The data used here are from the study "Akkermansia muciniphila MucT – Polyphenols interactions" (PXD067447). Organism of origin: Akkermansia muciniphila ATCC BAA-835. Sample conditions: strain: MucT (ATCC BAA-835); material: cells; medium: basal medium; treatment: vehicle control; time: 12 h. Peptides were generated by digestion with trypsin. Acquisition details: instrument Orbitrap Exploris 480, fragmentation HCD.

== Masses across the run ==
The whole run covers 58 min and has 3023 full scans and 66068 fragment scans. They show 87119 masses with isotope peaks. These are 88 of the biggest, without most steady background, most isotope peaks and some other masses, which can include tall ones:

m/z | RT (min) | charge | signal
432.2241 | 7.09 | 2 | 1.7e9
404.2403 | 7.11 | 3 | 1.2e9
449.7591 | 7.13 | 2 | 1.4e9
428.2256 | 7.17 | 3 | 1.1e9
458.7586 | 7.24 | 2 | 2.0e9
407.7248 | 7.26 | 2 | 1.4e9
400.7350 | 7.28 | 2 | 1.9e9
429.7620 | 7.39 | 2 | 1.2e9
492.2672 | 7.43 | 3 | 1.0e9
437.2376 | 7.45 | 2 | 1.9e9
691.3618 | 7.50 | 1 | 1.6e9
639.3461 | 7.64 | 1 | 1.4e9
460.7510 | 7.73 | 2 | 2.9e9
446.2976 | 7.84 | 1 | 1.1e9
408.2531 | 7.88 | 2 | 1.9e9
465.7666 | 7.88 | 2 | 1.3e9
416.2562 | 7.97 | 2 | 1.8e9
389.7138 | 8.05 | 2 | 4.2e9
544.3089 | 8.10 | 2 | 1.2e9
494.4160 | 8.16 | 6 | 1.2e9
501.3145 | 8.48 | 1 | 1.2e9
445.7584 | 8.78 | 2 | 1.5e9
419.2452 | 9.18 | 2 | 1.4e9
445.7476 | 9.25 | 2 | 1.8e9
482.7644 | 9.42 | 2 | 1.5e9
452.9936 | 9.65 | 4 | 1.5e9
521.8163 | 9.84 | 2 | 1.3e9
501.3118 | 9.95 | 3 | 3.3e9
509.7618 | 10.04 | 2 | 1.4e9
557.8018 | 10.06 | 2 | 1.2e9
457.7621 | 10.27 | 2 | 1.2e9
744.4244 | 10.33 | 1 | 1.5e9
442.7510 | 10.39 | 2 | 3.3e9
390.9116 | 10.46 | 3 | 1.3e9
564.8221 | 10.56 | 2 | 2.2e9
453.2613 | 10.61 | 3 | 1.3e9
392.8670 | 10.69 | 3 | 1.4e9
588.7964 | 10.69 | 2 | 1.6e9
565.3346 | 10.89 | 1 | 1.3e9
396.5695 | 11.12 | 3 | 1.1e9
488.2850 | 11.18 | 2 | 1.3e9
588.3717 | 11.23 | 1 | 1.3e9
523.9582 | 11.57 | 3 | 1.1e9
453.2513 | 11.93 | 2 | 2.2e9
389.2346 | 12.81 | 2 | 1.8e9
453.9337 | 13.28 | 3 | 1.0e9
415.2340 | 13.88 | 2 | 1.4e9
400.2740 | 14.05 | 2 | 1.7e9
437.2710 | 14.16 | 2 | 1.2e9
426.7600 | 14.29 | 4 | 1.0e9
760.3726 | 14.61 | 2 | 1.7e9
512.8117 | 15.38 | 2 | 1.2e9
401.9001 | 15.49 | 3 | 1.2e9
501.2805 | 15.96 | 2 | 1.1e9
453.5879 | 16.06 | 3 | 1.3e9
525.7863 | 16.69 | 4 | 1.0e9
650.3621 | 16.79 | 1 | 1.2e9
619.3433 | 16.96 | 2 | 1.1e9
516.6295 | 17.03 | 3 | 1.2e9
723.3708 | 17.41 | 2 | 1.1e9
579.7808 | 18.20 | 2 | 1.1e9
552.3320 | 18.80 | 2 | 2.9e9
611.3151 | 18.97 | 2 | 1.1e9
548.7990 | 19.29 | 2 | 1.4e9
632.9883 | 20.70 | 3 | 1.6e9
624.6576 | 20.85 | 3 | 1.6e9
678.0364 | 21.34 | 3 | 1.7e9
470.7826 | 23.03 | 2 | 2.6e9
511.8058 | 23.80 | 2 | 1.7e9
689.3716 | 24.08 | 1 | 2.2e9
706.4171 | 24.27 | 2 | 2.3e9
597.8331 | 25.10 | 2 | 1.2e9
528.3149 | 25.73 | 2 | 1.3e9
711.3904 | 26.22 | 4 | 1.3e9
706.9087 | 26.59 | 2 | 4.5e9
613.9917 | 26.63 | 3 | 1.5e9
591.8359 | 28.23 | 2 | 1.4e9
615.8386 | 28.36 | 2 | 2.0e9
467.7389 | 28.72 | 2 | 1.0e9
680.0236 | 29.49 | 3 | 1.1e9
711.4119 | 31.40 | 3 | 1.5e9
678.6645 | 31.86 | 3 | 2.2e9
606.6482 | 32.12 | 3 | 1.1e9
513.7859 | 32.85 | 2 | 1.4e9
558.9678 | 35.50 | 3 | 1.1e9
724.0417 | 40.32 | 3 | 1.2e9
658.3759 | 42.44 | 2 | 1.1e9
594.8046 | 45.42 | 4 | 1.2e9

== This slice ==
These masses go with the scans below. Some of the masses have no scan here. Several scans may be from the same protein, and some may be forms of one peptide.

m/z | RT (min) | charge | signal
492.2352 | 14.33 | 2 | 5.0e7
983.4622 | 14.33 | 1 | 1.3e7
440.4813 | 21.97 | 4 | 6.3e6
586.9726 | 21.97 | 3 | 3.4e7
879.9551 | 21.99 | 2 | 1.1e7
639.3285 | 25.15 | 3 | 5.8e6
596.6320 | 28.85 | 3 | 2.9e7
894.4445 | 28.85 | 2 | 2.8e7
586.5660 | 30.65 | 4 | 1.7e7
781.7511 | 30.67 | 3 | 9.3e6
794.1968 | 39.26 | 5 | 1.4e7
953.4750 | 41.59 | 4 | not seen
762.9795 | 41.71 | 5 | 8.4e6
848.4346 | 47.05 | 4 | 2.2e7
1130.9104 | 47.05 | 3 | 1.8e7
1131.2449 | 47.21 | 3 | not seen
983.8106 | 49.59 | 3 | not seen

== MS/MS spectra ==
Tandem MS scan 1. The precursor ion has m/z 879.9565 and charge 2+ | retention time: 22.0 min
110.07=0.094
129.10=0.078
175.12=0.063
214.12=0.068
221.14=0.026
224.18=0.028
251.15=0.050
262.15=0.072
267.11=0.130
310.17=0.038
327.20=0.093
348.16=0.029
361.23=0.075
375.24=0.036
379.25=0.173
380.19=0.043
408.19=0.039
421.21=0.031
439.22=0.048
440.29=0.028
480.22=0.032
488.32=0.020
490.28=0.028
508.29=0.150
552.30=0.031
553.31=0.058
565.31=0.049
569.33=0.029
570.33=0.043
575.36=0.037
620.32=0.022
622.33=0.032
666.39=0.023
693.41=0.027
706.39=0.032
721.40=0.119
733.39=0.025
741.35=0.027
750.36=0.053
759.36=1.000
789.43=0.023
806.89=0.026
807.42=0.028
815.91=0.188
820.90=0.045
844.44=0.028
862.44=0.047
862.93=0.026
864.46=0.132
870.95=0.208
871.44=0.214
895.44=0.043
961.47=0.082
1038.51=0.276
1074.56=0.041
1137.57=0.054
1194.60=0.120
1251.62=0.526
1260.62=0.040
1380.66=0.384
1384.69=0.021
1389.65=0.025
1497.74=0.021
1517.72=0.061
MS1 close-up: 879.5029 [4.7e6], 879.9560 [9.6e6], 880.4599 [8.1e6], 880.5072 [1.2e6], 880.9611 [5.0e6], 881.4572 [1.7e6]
First choice: KLHEGGVC(+71.04)GTMSLISR, probability 90%
Annotation: 110.07 (immonium H), 175.12 (y1), 214.12 (int. GGV), 224.18 (b2-H2O), 251.15 (int. LH), 262.15 (y2), 267.11 (int. HE), 361.23 (b3-H2O), 375.24 (y3), 379.25 (b3), 380.19 (int. LHE), 439.22 (b8-H2O²⁺), 488.32 (y4), 490.28 (b4-H2O), 508.29 (b4), 565.31 (b5), 622.33 (b6), 706.39 (y6), 721.40 (b7), 750.36 (y14-H2O²⁺), 759.36 (y14²⁺), 789.43 (y7-H2O), 815.91 (y15²⁺), 864.46 (y8), 870.95 (precursor-H2O²⁺), 871.44 (precursor-NH3²⁺), 895.44 (b8), 1038.51 (y9), 1137.57 (y10), 1194.60 (y11), 1251.62 (y12), 1380.66 (y13), 1517.72 (y14)

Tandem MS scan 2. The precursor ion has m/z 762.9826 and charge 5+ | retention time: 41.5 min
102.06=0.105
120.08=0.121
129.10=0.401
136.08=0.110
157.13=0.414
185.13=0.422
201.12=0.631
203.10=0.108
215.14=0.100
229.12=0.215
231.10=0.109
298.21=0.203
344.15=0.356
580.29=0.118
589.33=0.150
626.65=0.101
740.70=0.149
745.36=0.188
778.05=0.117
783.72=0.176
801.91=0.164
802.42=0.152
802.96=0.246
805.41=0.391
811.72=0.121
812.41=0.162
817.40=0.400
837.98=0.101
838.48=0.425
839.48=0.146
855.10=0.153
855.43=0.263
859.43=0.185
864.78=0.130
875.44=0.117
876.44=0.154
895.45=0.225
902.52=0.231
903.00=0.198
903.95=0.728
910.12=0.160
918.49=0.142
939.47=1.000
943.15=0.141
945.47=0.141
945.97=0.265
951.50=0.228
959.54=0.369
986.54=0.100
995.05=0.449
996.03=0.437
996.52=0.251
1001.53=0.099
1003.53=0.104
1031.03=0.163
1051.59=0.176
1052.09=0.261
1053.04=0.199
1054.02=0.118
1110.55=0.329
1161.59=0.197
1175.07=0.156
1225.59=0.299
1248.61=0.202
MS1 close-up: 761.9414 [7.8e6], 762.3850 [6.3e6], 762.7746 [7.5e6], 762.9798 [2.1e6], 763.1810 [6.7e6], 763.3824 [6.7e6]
First choice: KYPTVSEIGDSAITEDNLAGFLHEYMYRHGQLR, probability 90%
Annotation: 102.06 (immonium E), 120.08 (immonium F), 136.08 (immonium Y), 580.29 (b11-H2O²⁺), 589.33 (b5), 626.65 (y15³⁺), 740.70 (y18³⁺), 745.36 (y11²⁺), 783.72 (y19³⁺), 801.91 (y12²⁺), 805.41 (b7), 817.40 (y20³⁺), 855.10 (y21³⁺), 855.43 (y21³⁺ M+1), 875.44 (y13²⁺), 895.45 (y14-NH3²⁺), 903.95 (y14²⁺), 918.49 (b8), 939.47 (y15²⁺), 1053.04 (y17²⁺), 1110.55 (y18²⁺), 1161.59 (b22²⁺), 1175.07 (y19²⁺), 1225.59 (y20²⁺), 1248.61 (b12)

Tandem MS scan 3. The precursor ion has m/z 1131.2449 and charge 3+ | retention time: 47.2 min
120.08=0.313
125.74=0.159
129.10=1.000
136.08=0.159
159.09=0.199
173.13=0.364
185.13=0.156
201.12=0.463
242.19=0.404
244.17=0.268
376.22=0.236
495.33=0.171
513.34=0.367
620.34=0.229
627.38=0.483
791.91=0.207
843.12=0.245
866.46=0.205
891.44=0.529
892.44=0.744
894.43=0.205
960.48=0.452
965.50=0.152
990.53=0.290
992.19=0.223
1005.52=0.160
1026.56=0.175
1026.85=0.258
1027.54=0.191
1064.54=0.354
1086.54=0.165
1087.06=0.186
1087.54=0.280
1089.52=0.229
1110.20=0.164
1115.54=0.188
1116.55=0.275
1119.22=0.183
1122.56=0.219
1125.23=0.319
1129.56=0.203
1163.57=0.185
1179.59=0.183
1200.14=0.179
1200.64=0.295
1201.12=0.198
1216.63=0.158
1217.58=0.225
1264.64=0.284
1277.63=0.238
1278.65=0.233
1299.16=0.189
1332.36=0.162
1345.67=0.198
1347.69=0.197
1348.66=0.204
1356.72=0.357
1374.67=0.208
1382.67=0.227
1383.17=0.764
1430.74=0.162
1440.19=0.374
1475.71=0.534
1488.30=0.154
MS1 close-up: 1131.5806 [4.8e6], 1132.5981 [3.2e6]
First choice: no reliable match

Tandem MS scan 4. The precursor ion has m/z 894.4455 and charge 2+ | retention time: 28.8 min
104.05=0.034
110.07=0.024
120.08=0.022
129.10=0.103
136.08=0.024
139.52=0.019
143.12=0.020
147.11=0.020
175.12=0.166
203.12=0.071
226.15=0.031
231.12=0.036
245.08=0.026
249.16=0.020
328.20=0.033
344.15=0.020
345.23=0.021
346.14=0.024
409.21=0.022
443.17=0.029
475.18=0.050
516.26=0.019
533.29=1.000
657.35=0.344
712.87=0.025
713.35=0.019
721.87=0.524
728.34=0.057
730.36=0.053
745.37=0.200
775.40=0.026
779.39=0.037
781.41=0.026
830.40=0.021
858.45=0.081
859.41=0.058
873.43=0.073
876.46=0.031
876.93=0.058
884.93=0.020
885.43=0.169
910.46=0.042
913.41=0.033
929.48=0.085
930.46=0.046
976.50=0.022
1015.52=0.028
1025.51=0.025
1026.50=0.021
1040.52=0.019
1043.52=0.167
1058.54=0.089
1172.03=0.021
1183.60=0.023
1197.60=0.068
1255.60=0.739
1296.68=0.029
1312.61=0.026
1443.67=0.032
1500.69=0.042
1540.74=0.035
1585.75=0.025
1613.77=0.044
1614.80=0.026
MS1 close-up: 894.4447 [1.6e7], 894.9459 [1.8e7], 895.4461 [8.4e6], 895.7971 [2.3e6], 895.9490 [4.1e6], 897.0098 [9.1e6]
First choice: MVDEVREALPDGMGIR, probability 99%
Annotation: 104.05 (immonium M), 175.12 (y1), 203.12 (a2), 231.12 (b2), 245.08 (int. DE), 328.20 (y3-NH3), 344.15 (int. VDE), 345.23 (y3), 346.14 (b3), 475.18 (b4), 516.26 (y5-NH3), 533.29 (y5), 657.35 (y12²⁺), 712.87 (y13-H2O²⁺), 721.87 (y13²⁺), 728.34 (y7-NH3), 730.36 (b6), 745.37 (y7), 779.39 (y14²⁺), 858.45 (y8), 885.43 (precursor-H2O²⁺), 913.41 (b8-NH3), 929.48 (y9), 1015.52 (a9), 1025.51 (b9-H2O), 1026.50 (b9-NH3), 1040.52 (y10-H2O), 1043.52 (b9), 1058.54 (y10), 1197.60 (y11-NH3), 1255.60 (b11), 1296.68 (y12-NH3), 1312.61 (b12), 1443.67 (b13), 1500.69 (b14), 1540.74 (y14-NH3), 1613.77 (b15)

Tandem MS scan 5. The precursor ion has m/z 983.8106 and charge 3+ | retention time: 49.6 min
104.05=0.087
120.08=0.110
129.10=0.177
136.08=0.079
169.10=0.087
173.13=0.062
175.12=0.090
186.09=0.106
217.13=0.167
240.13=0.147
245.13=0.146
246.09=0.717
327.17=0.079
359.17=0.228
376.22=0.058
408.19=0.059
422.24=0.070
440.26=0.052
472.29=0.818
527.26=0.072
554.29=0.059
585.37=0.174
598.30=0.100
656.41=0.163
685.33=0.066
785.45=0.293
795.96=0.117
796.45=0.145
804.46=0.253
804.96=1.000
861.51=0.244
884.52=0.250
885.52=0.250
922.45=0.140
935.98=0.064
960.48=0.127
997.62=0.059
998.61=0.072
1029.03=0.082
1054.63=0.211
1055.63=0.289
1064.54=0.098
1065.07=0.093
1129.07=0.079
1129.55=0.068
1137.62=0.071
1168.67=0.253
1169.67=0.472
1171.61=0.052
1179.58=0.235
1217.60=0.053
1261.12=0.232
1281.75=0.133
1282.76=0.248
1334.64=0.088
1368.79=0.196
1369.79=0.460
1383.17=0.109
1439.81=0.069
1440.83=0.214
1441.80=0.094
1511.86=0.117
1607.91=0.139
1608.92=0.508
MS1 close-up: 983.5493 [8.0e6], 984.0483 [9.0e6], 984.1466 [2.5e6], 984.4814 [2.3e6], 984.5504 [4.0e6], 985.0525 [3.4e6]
First choice: ANPFYTEAWYTLFKQEPQDLMGATK, probability 60%
Annotation: 104.05 (immonium M), 120.08 (immonium F), 129.10 (y1-H2O), 136.08 (immonium Y), 186.09 (b2), 245.13 (y5-H2O²⁺), 376.22 (y4), 922.45 (b15-NH3²⁺), 960.48 (y9), 1217.60 (y11)
Likely interfering peptide: MNLPAASLNGLVEALPSLR, 2+, precursor 983.55. Ions: 175.12 (y1), 246.09 (b2), 359.17 (b3), 472.29 (y4), 527.26 (b5), 585.37 (y5), 598.30 (b6), 656.41 (y6), 685.33 (b7), 785.45 (y7), 884.52 (y8), 1054.63 (y10), 1168.67 (y11), 1281.75 (y12), 1368.79 (y13), 1439.81 (y14), 1607.91 (y16)

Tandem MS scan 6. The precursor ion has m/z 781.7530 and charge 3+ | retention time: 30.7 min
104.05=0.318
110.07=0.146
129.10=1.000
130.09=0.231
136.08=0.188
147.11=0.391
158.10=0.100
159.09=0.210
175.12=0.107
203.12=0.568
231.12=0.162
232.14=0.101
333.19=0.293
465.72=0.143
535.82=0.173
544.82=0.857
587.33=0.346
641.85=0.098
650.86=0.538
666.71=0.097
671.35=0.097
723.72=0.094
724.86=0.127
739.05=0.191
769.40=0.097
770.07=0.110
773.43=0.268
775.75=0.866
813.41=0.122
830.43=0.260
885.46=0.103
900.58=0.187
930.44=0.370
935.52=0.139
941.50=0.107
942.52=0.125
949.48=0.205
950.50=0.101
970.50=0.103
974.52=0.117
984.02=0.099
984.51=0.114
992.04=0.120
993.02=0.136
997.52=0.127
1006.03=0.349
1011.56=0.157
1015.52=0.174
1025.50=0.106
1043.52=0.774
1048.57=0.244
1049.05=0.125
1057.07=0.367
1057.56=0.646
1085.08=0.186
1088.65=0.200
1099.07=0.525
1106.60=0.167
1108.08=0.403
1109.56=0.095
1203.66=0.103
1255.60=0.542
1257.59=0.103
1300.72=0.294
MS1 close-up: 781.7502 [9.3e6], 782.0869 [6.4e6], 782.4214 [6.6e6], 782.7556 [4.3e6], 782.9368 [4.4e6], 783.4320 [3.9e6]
Compared with scan 4, the neutral mass is about 555.36 Da heavier. Shared peaks include that scan's b2, b9 and b11. Shifted by that mass, divided by the ion's charge: scan 4's y3 to 900.58 (y7 here), y5 to 1088.65 (y9 here), y7 to 1300.72 (y11 here), y14²⁺ to 1057.07 (y18²⁺ here).
First choice: MVDEVREALPDGMGIRKLWK, probability 99%
Annotation: 104.05 (immonium M), 129.10 (y1-H2O), 130.09 (y1-NH3), 147.11 (y1), 159.09 (immonium W), 203.12 (a2), 231.12 (b2), 333.19 (y2), 465.72 (b8²⁺), 544.82 (y9²⁺), 641.85 (y11-H2O²⁺), 650.86 (y11²⁺), 666.71 (y17³⁺), 775.75 (precursor-H2O³⁺), 900.58 (y7), 930.44 (b8), 949.48 (b17²⁺), 997.52 (b18-NH3²⁺), 1006.03 (b18²⁺), 1015.52 (a9), 1043.52 (b9), 1057.07 (y18²⁺), 1057.56 (y18²⁺ M+1), 1088.65 (y9), 1099.07 (b19²⁺), 1106.60 (y19²⁺), 1203.66 (y10), 1255.60 (b11), 1300.72 (y11)

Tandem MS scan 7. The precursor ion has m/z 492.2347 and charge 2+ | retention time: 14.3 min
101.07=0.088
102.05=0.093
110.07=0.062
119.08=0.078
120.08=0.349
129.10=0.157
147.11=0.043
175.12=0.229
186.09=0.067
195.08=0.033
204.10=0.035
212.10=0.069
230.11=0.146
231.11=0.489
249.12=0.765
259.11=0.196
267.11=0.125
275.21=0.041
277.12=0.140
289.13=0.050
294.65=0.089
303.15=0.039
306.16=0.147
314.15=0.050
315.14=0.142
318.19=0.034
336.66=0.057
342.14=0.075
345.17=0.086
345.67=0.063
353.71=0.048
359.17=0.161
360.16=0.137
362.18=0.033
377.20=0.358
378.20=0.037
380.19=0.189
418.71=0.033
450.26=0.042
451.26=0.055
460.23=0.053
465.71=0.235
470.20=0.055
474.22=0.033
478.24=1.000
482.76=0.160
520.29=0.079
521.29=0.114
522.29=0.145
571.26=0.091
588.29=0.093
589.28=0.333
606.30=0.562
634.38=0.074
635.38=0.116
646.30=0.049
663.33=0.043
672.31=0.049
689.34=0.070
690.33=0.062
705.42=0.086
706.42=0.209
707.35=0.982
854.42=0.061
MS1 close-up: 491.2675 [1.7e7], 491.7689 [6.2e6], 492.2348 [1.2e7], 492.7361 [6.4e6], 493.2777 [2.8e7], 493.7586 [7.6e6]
First choice: EFTQTAMR, probability 99%
Annotation: 101.07 (immonium Q), 102.05 (a1), 120.08 (immonium F), 175.12 (y1), 212.10 (int. TQ-H2O), 230.11 (int. TQ), 231.11 (y4-NH3²⁺), 249.12 (a2), 259.11 (b2-H2O), 277.12 (b2), 289.13 (y2-NH3), 294.65 (y5-H2O²⁺), 306.16 (y2), 345.17 (y6-H2O²⁺), 345.67 (y6-NH3²⁺), 360.16 (b3-H2O), 377.20 (y3), 418.71 (y7-H2O²⁺), 460.23 (y4-H2O), 478.24 (y4), 588.29 (y5-H2O), 589.28 (y5-NH3), 606.30 (y5), 689.34 (y6-H2O), 690.33 (y6-NH3), 707.35 (y6), 854.42 (y7)

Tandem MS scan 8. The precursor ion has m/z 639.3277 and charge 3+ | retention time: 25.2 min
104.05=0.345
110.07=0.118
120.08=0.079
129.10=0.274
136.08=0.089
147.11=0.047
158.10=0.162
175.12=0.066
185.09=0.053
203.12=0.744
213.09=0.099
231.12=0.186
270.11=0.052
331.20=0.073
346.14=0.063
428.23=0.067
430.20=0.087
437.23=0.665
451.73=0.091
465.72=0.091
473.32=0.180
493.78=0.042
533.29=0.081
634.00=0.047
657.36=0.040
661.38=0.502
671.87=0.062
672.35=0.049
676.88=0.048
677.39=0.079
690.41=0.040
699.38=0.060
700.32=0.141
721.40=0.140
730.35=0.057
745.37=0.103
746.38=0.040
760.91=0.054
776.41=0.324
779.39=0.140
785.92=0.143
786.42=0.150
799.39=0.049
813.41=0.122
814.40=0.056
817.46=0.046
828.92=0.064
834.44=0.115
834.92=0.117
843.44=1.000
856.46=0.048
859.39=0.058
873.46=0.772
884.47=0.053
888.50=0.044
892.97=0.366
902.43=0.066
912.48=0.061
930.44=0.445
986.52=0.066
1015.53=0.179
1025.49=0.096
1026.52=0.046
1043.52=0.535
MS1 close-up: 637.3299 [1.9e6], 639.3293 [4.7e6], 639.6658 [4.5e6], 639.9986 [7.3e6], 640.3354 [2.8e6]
Against scan 4, the neutral mass is about 128.08 Da heavier. The peaks in common include that scan's b2, b3, b6 and b9. Moved by the same mass, divided by the ion's charge: that scan's y3 to 473.32 (y4 here), y5 to 661.38 (y6 here), y7 to 873.46 (y8 here), y12²⁺ to 721.40 (y13²⁺ here), y13²⁺ to 785.92 (y14²⁺ here).
First choice: MVDEVREALPDGMGIRK, probability 99%
Annotation: 104.05 (immonium M), 129.10 (y1-H2O), 147.11 (y1), 185.09 (int. PD-CO), 203.12 (a2), 213.09 (int. PD), 231.12 (b2), 270.11 (int. PDG), 331.20 (y6²⁺), 346.14 (b3), 428.23 (y8-H2O²⁺), 430.20 (b7²⁺), 437.23 (y8²⁺), 465.72 (b8²⁺), 473.32 (y4), 493.78 (y9²⁺), 661.38 (y6), 671.87 (y12²⁺), 721.40 (y13²⁺), 730.35 (b6), 776.41 (y7), 785.92 (y14²⁺), 786.42 (y14²⁺ M+1), 834.44 (y15-H2O²⁺), 834.92 (y15-NH3²⁺), 843.44 (y15²⁺), 859.39 (b7), 873.46 (y8), 892.97 (y16²⁺), 930.44 (b8), 1015.53 (a9), 1043.52 (b9)

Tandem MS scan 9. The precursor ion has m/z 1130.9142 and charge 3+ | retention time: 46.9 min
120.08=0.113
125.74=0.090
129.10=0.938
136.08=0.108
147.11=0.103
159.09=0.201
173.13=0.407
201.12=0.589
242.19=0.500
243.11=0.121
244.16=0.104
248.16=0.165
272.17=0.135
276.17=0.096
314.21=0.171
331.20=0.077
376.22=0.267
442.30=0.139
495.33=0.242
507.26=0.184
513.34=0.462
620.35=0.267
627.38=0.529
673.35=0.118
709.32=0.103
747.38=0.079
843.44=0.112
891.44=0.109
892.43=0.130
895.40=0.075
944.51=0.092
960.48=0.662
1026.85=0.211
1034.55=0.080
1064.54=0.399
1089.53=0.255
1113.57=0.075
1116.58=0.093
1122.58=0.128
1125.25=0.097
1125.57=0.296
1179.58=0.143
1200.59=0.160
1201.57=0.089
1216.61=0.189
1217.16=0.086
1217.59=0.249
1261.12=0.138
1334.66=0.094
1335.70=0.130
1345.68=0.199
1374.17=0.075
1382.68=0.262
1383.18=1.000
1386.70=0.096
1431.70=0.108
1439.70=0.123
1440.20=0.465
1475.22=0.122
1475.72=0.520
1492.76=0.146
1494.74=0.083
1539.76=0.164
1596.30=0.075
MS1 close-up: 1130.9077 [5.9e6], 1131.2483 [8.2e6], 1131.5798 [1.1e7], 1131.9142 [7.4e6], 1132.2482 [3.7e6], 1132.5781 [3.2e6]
First choice: TVLKANPFYTEAWYTLFKQEPQDLMGATK, probability 99%
Annotation: 120.08 (immonium F), 129.10 (y1-H2O), 136.08 (immonium Y), 147.11 (y1), 159.09 (immonium W), 173.13 (a2), 201.12 (b2), 242.19 (int. LK), 248.16 (y2), 276.17 (int. FK), 314.21 (b3), 376.22 (y4), 442.30 (b4), 495.33 (b5-H2O), 507.26 (y5), 513.34 (b5), 620.35 (y6), 627.38 (b6), 673.35 (y12²⁺), 709.32 (int. PFYTEA), 960.48 (y9), 1034.55 (b9), 1089.53 (y10), 1125.25 (precursor-NH3³⁺), 1125.57 (precursor-NH3³⁺ M+1), 1217.59 (y11), 1335.70 (b12), 1345.68 (y12), 1374.17 (y23-NH3²⁺), 1382.68 (y23²⁺), 1439.70 (y24²⁺), 1475.22 (y25²⁺), 1475.72 (y13-NH3), 1492.76 (y13)

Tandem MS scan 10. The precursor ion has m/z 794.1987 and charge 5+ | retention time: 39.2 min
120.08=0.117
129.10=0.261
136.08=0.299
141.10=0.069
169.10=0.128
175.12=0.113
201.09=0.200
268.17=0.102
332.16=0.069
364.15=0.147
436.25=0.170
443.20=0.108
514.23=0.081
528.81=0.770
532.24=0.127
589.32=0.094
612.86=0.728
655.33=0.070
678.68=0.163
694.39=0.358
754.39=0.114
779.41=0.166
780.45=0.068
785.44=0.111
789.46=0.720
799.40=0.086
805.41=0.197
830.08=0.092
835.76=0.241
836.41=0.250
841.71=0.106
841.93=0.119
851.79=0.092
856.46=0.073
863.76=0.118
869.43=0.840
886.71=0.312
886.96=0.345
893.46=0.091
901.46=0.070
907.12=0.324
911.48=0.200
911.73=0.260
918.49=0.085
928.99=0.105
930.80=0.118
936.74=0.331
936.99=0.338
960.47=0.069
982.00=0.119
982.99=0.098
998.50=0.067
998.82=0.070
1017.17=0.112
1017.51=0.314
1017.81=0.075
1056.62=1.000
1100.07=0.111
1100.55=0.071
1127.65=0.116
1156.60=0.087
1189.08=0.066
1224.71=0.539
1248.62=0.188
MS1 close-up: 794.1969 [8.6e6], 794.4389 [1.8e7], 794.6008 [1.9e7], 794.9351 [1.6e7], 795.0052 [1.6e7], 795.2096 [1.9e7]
Against scan 2, the neutral mass is about 156.08 Da heavier. Recurring here: that scan's b7, b8 and b12. Shifted by that mass, divided by the ion's charge: scan 2's y14²⁺ to 982.00 (y15²⁺ here), y15²⁺ to 1017.51 (y16²⁺ here), y15³⁺ to 678.68 (y16³⁺ here), y19³⁺ to 835.76 (y20³⁺ here), y20³⁺ to 869.43 (y21³⁺ here).
First choice: KYPTVSEIGDSAITEDNLAGFLHEYMYRHGQLRR, probability 90%
Annotation: 120.08 (immonium F), 136.08 (immonium Y), 175.12 (y1), 678.68 (y16³⁺), 754.39 (y18³⁺), 805.41 (b7), 835.76 (y20³⁺), 869.43 (y21³⁺), 901.46 (b8-NH3), 907.12 (y22³⁺), 918.49 (b8), 930.80 (y23³⁺), 982.00 (y15²⁺), 1017.17 (y26³⁺), 1017.51 (y16²⁺), 1248.62 (b12)
Likely interfering peptide: EAYPAPGIPVIFSAR, 2+, precursor 794.43. Ions: 201.09 (b2), 364.15 (b3), 532.24 (b5), 789.46 (y7), 799.40 (b8), 1056.62 (y10), 1224.71 (y12)

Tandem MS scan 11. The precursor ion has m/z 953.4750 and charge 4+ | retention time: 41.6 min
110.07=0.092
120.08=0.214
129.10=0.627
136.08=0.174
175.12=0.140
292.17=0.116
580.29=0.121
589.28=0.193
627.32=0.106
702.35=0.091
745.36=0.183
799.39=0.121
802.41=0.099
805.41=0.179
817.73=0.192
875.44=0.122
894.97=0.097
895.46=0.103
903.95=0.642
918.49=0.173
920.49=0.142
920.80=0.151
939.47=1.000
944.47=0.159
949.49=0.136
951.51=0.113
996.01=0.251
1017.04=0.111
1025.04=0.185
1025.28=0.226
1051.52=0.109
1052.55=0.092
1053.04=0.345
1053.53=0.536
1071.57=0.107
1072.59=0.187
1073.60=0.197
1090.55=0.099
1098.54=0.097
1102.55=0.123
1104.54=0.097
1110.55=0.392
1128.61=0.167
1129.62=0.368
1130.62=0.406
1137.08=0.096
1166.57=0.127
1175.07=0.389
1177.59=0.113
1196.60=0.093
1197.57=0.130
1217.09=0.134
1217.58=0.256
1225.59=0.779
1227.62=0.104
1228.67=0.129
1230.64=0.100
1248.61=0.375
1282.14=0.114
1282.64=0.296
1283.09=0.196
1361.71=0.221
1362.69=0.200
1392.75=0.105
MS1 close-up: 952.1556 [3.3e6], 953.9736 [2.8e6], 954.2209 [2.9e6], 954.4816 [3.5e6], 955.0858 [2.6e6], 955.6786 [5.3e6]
Same neutral mass as scan 2, at another charge and at about the same time. The peaks in common include that scan's y11²⁺, y13²⁺, y14²⁺, y15²⁺, y17²⁺, y18²⁺, y19²⁺ and y20²⁺.
First choice: KYPTVSEIGDSAITEDNLAGFLHEYMYRHGQLR, probability 99%
Annotation: 110.07 (immonium H), 120.08 (immonium F), 136.08 (immonium Y), 175.12 (y1), 292.17 (b2), 580.29 (b11-H2O²⁺), 589.28 (b11²⁺), 702.35 (y17³⁺), 745.36 (y11²⁺), 805.41 (b7), 875.44 (y13²⁺), 903.95 (y14²⁺), 918.49 (b8), 939.47 (y15²⁺), 996.01 (y16²⁺), 1053.04 (y17²⁺), 1053.53 (y17²⁺ M+1), 1090.55 (b10), 1110.55 (y18²⁺), 1166.57 (y19-NH3²⁺), 1175.07 (y19²⁺), 1177.59 (b11), 1217.09 (y20-NH3²⁺), 1217.58 (y20-NH3²⁺ M+1), 1225.59 (y20²⁺), 1248.61 (b12), 1282.14 (y21²⁺), 1282.64 (y21²⁺ M+1), 1361.71 (b13)

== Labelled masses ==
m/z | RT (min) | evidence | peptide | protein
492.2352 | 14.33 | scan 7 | EFTQTAMR | Uncharacterized protein (B2UPP3)
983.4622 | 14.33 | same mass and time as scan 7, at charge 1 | EFTQTAMR | Uncharacterized protein (B2UPP3)
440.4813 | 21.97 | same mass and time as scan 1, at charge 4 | KLHEGGVC(+71.04)GTMSLISR | Uncharacterized protein (B2UPP3)
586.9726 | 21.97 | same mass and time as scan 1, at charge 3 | KLHEGGVC(+71.04)GTMSLISR | Uncharacterized protein (B2UPP3)
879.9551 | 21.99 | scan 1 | KLHEGGVC(+71.04)GTMSLISR | Uncharacterized protein (B2UPP3)
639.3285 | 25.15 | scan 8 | MVDEVREALPDGMGIRK | Uncharacterized protein (B2UPP3)
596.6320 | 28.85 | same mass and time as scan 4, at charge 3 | MVDEVREALPDGMGIR | Uncharacterized protein (B2UPP3)
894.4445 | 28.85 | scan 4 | MVDEVREALPDGMGIR | Uncharacterized protein (B2UPP3)
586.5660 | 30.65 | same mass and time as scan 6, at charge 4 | MVDEVREALPDGMGIRKLWK | Uncharacterized protein (B2UPP3)
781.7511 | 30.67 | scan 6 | MVDEVREALPDGMGIRKLWK | Uncharacterized protein (B2UPP3)
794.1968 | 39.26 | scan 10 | KYPTVSEIGDSAITEDNLAGFLHEYMYRHGQLRR | Uncharacterized protein (B2UPP3)
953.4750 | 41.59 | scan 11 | KYPTVSEIGDSAITEDNLAGFLHEYMYRHGQLR | Uncharacterized protein (B2UPP3)
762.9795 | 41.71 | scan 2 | KYPTVSEIGDSAITEDNLAGFLHEYMYRHGQLR | Uncharacterized protein (B2UPP3)
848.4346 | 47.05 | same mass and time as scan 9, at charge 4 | TVLKANPFYTEAWYTLFKQEPQDLMGATK | Uncharacterized protein (B2UPP3)
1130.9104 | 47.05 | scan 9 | TVLKANPFYTEAWYTLFKQEPQDLMGATK | Uncharacterized protein (B2UPP3)
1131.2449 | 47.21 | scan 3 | no label | -
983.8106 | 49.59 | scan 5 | ANPFYTEAWYTLFKQEPQDLMGATK (uncertain) | Uncharacterized protein (B2UPP3), if the peptide is right

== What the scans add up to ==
- Scans 1, 2, 4, 6, 7, 8, 9, 10 and 11: 8 peptides of Uncharacterized protein (Amuc_2112, B2UPP3). These scans cover residues 427-460, 570-585 and 696-752 of its 969 residues. Scan 5 may belong here too.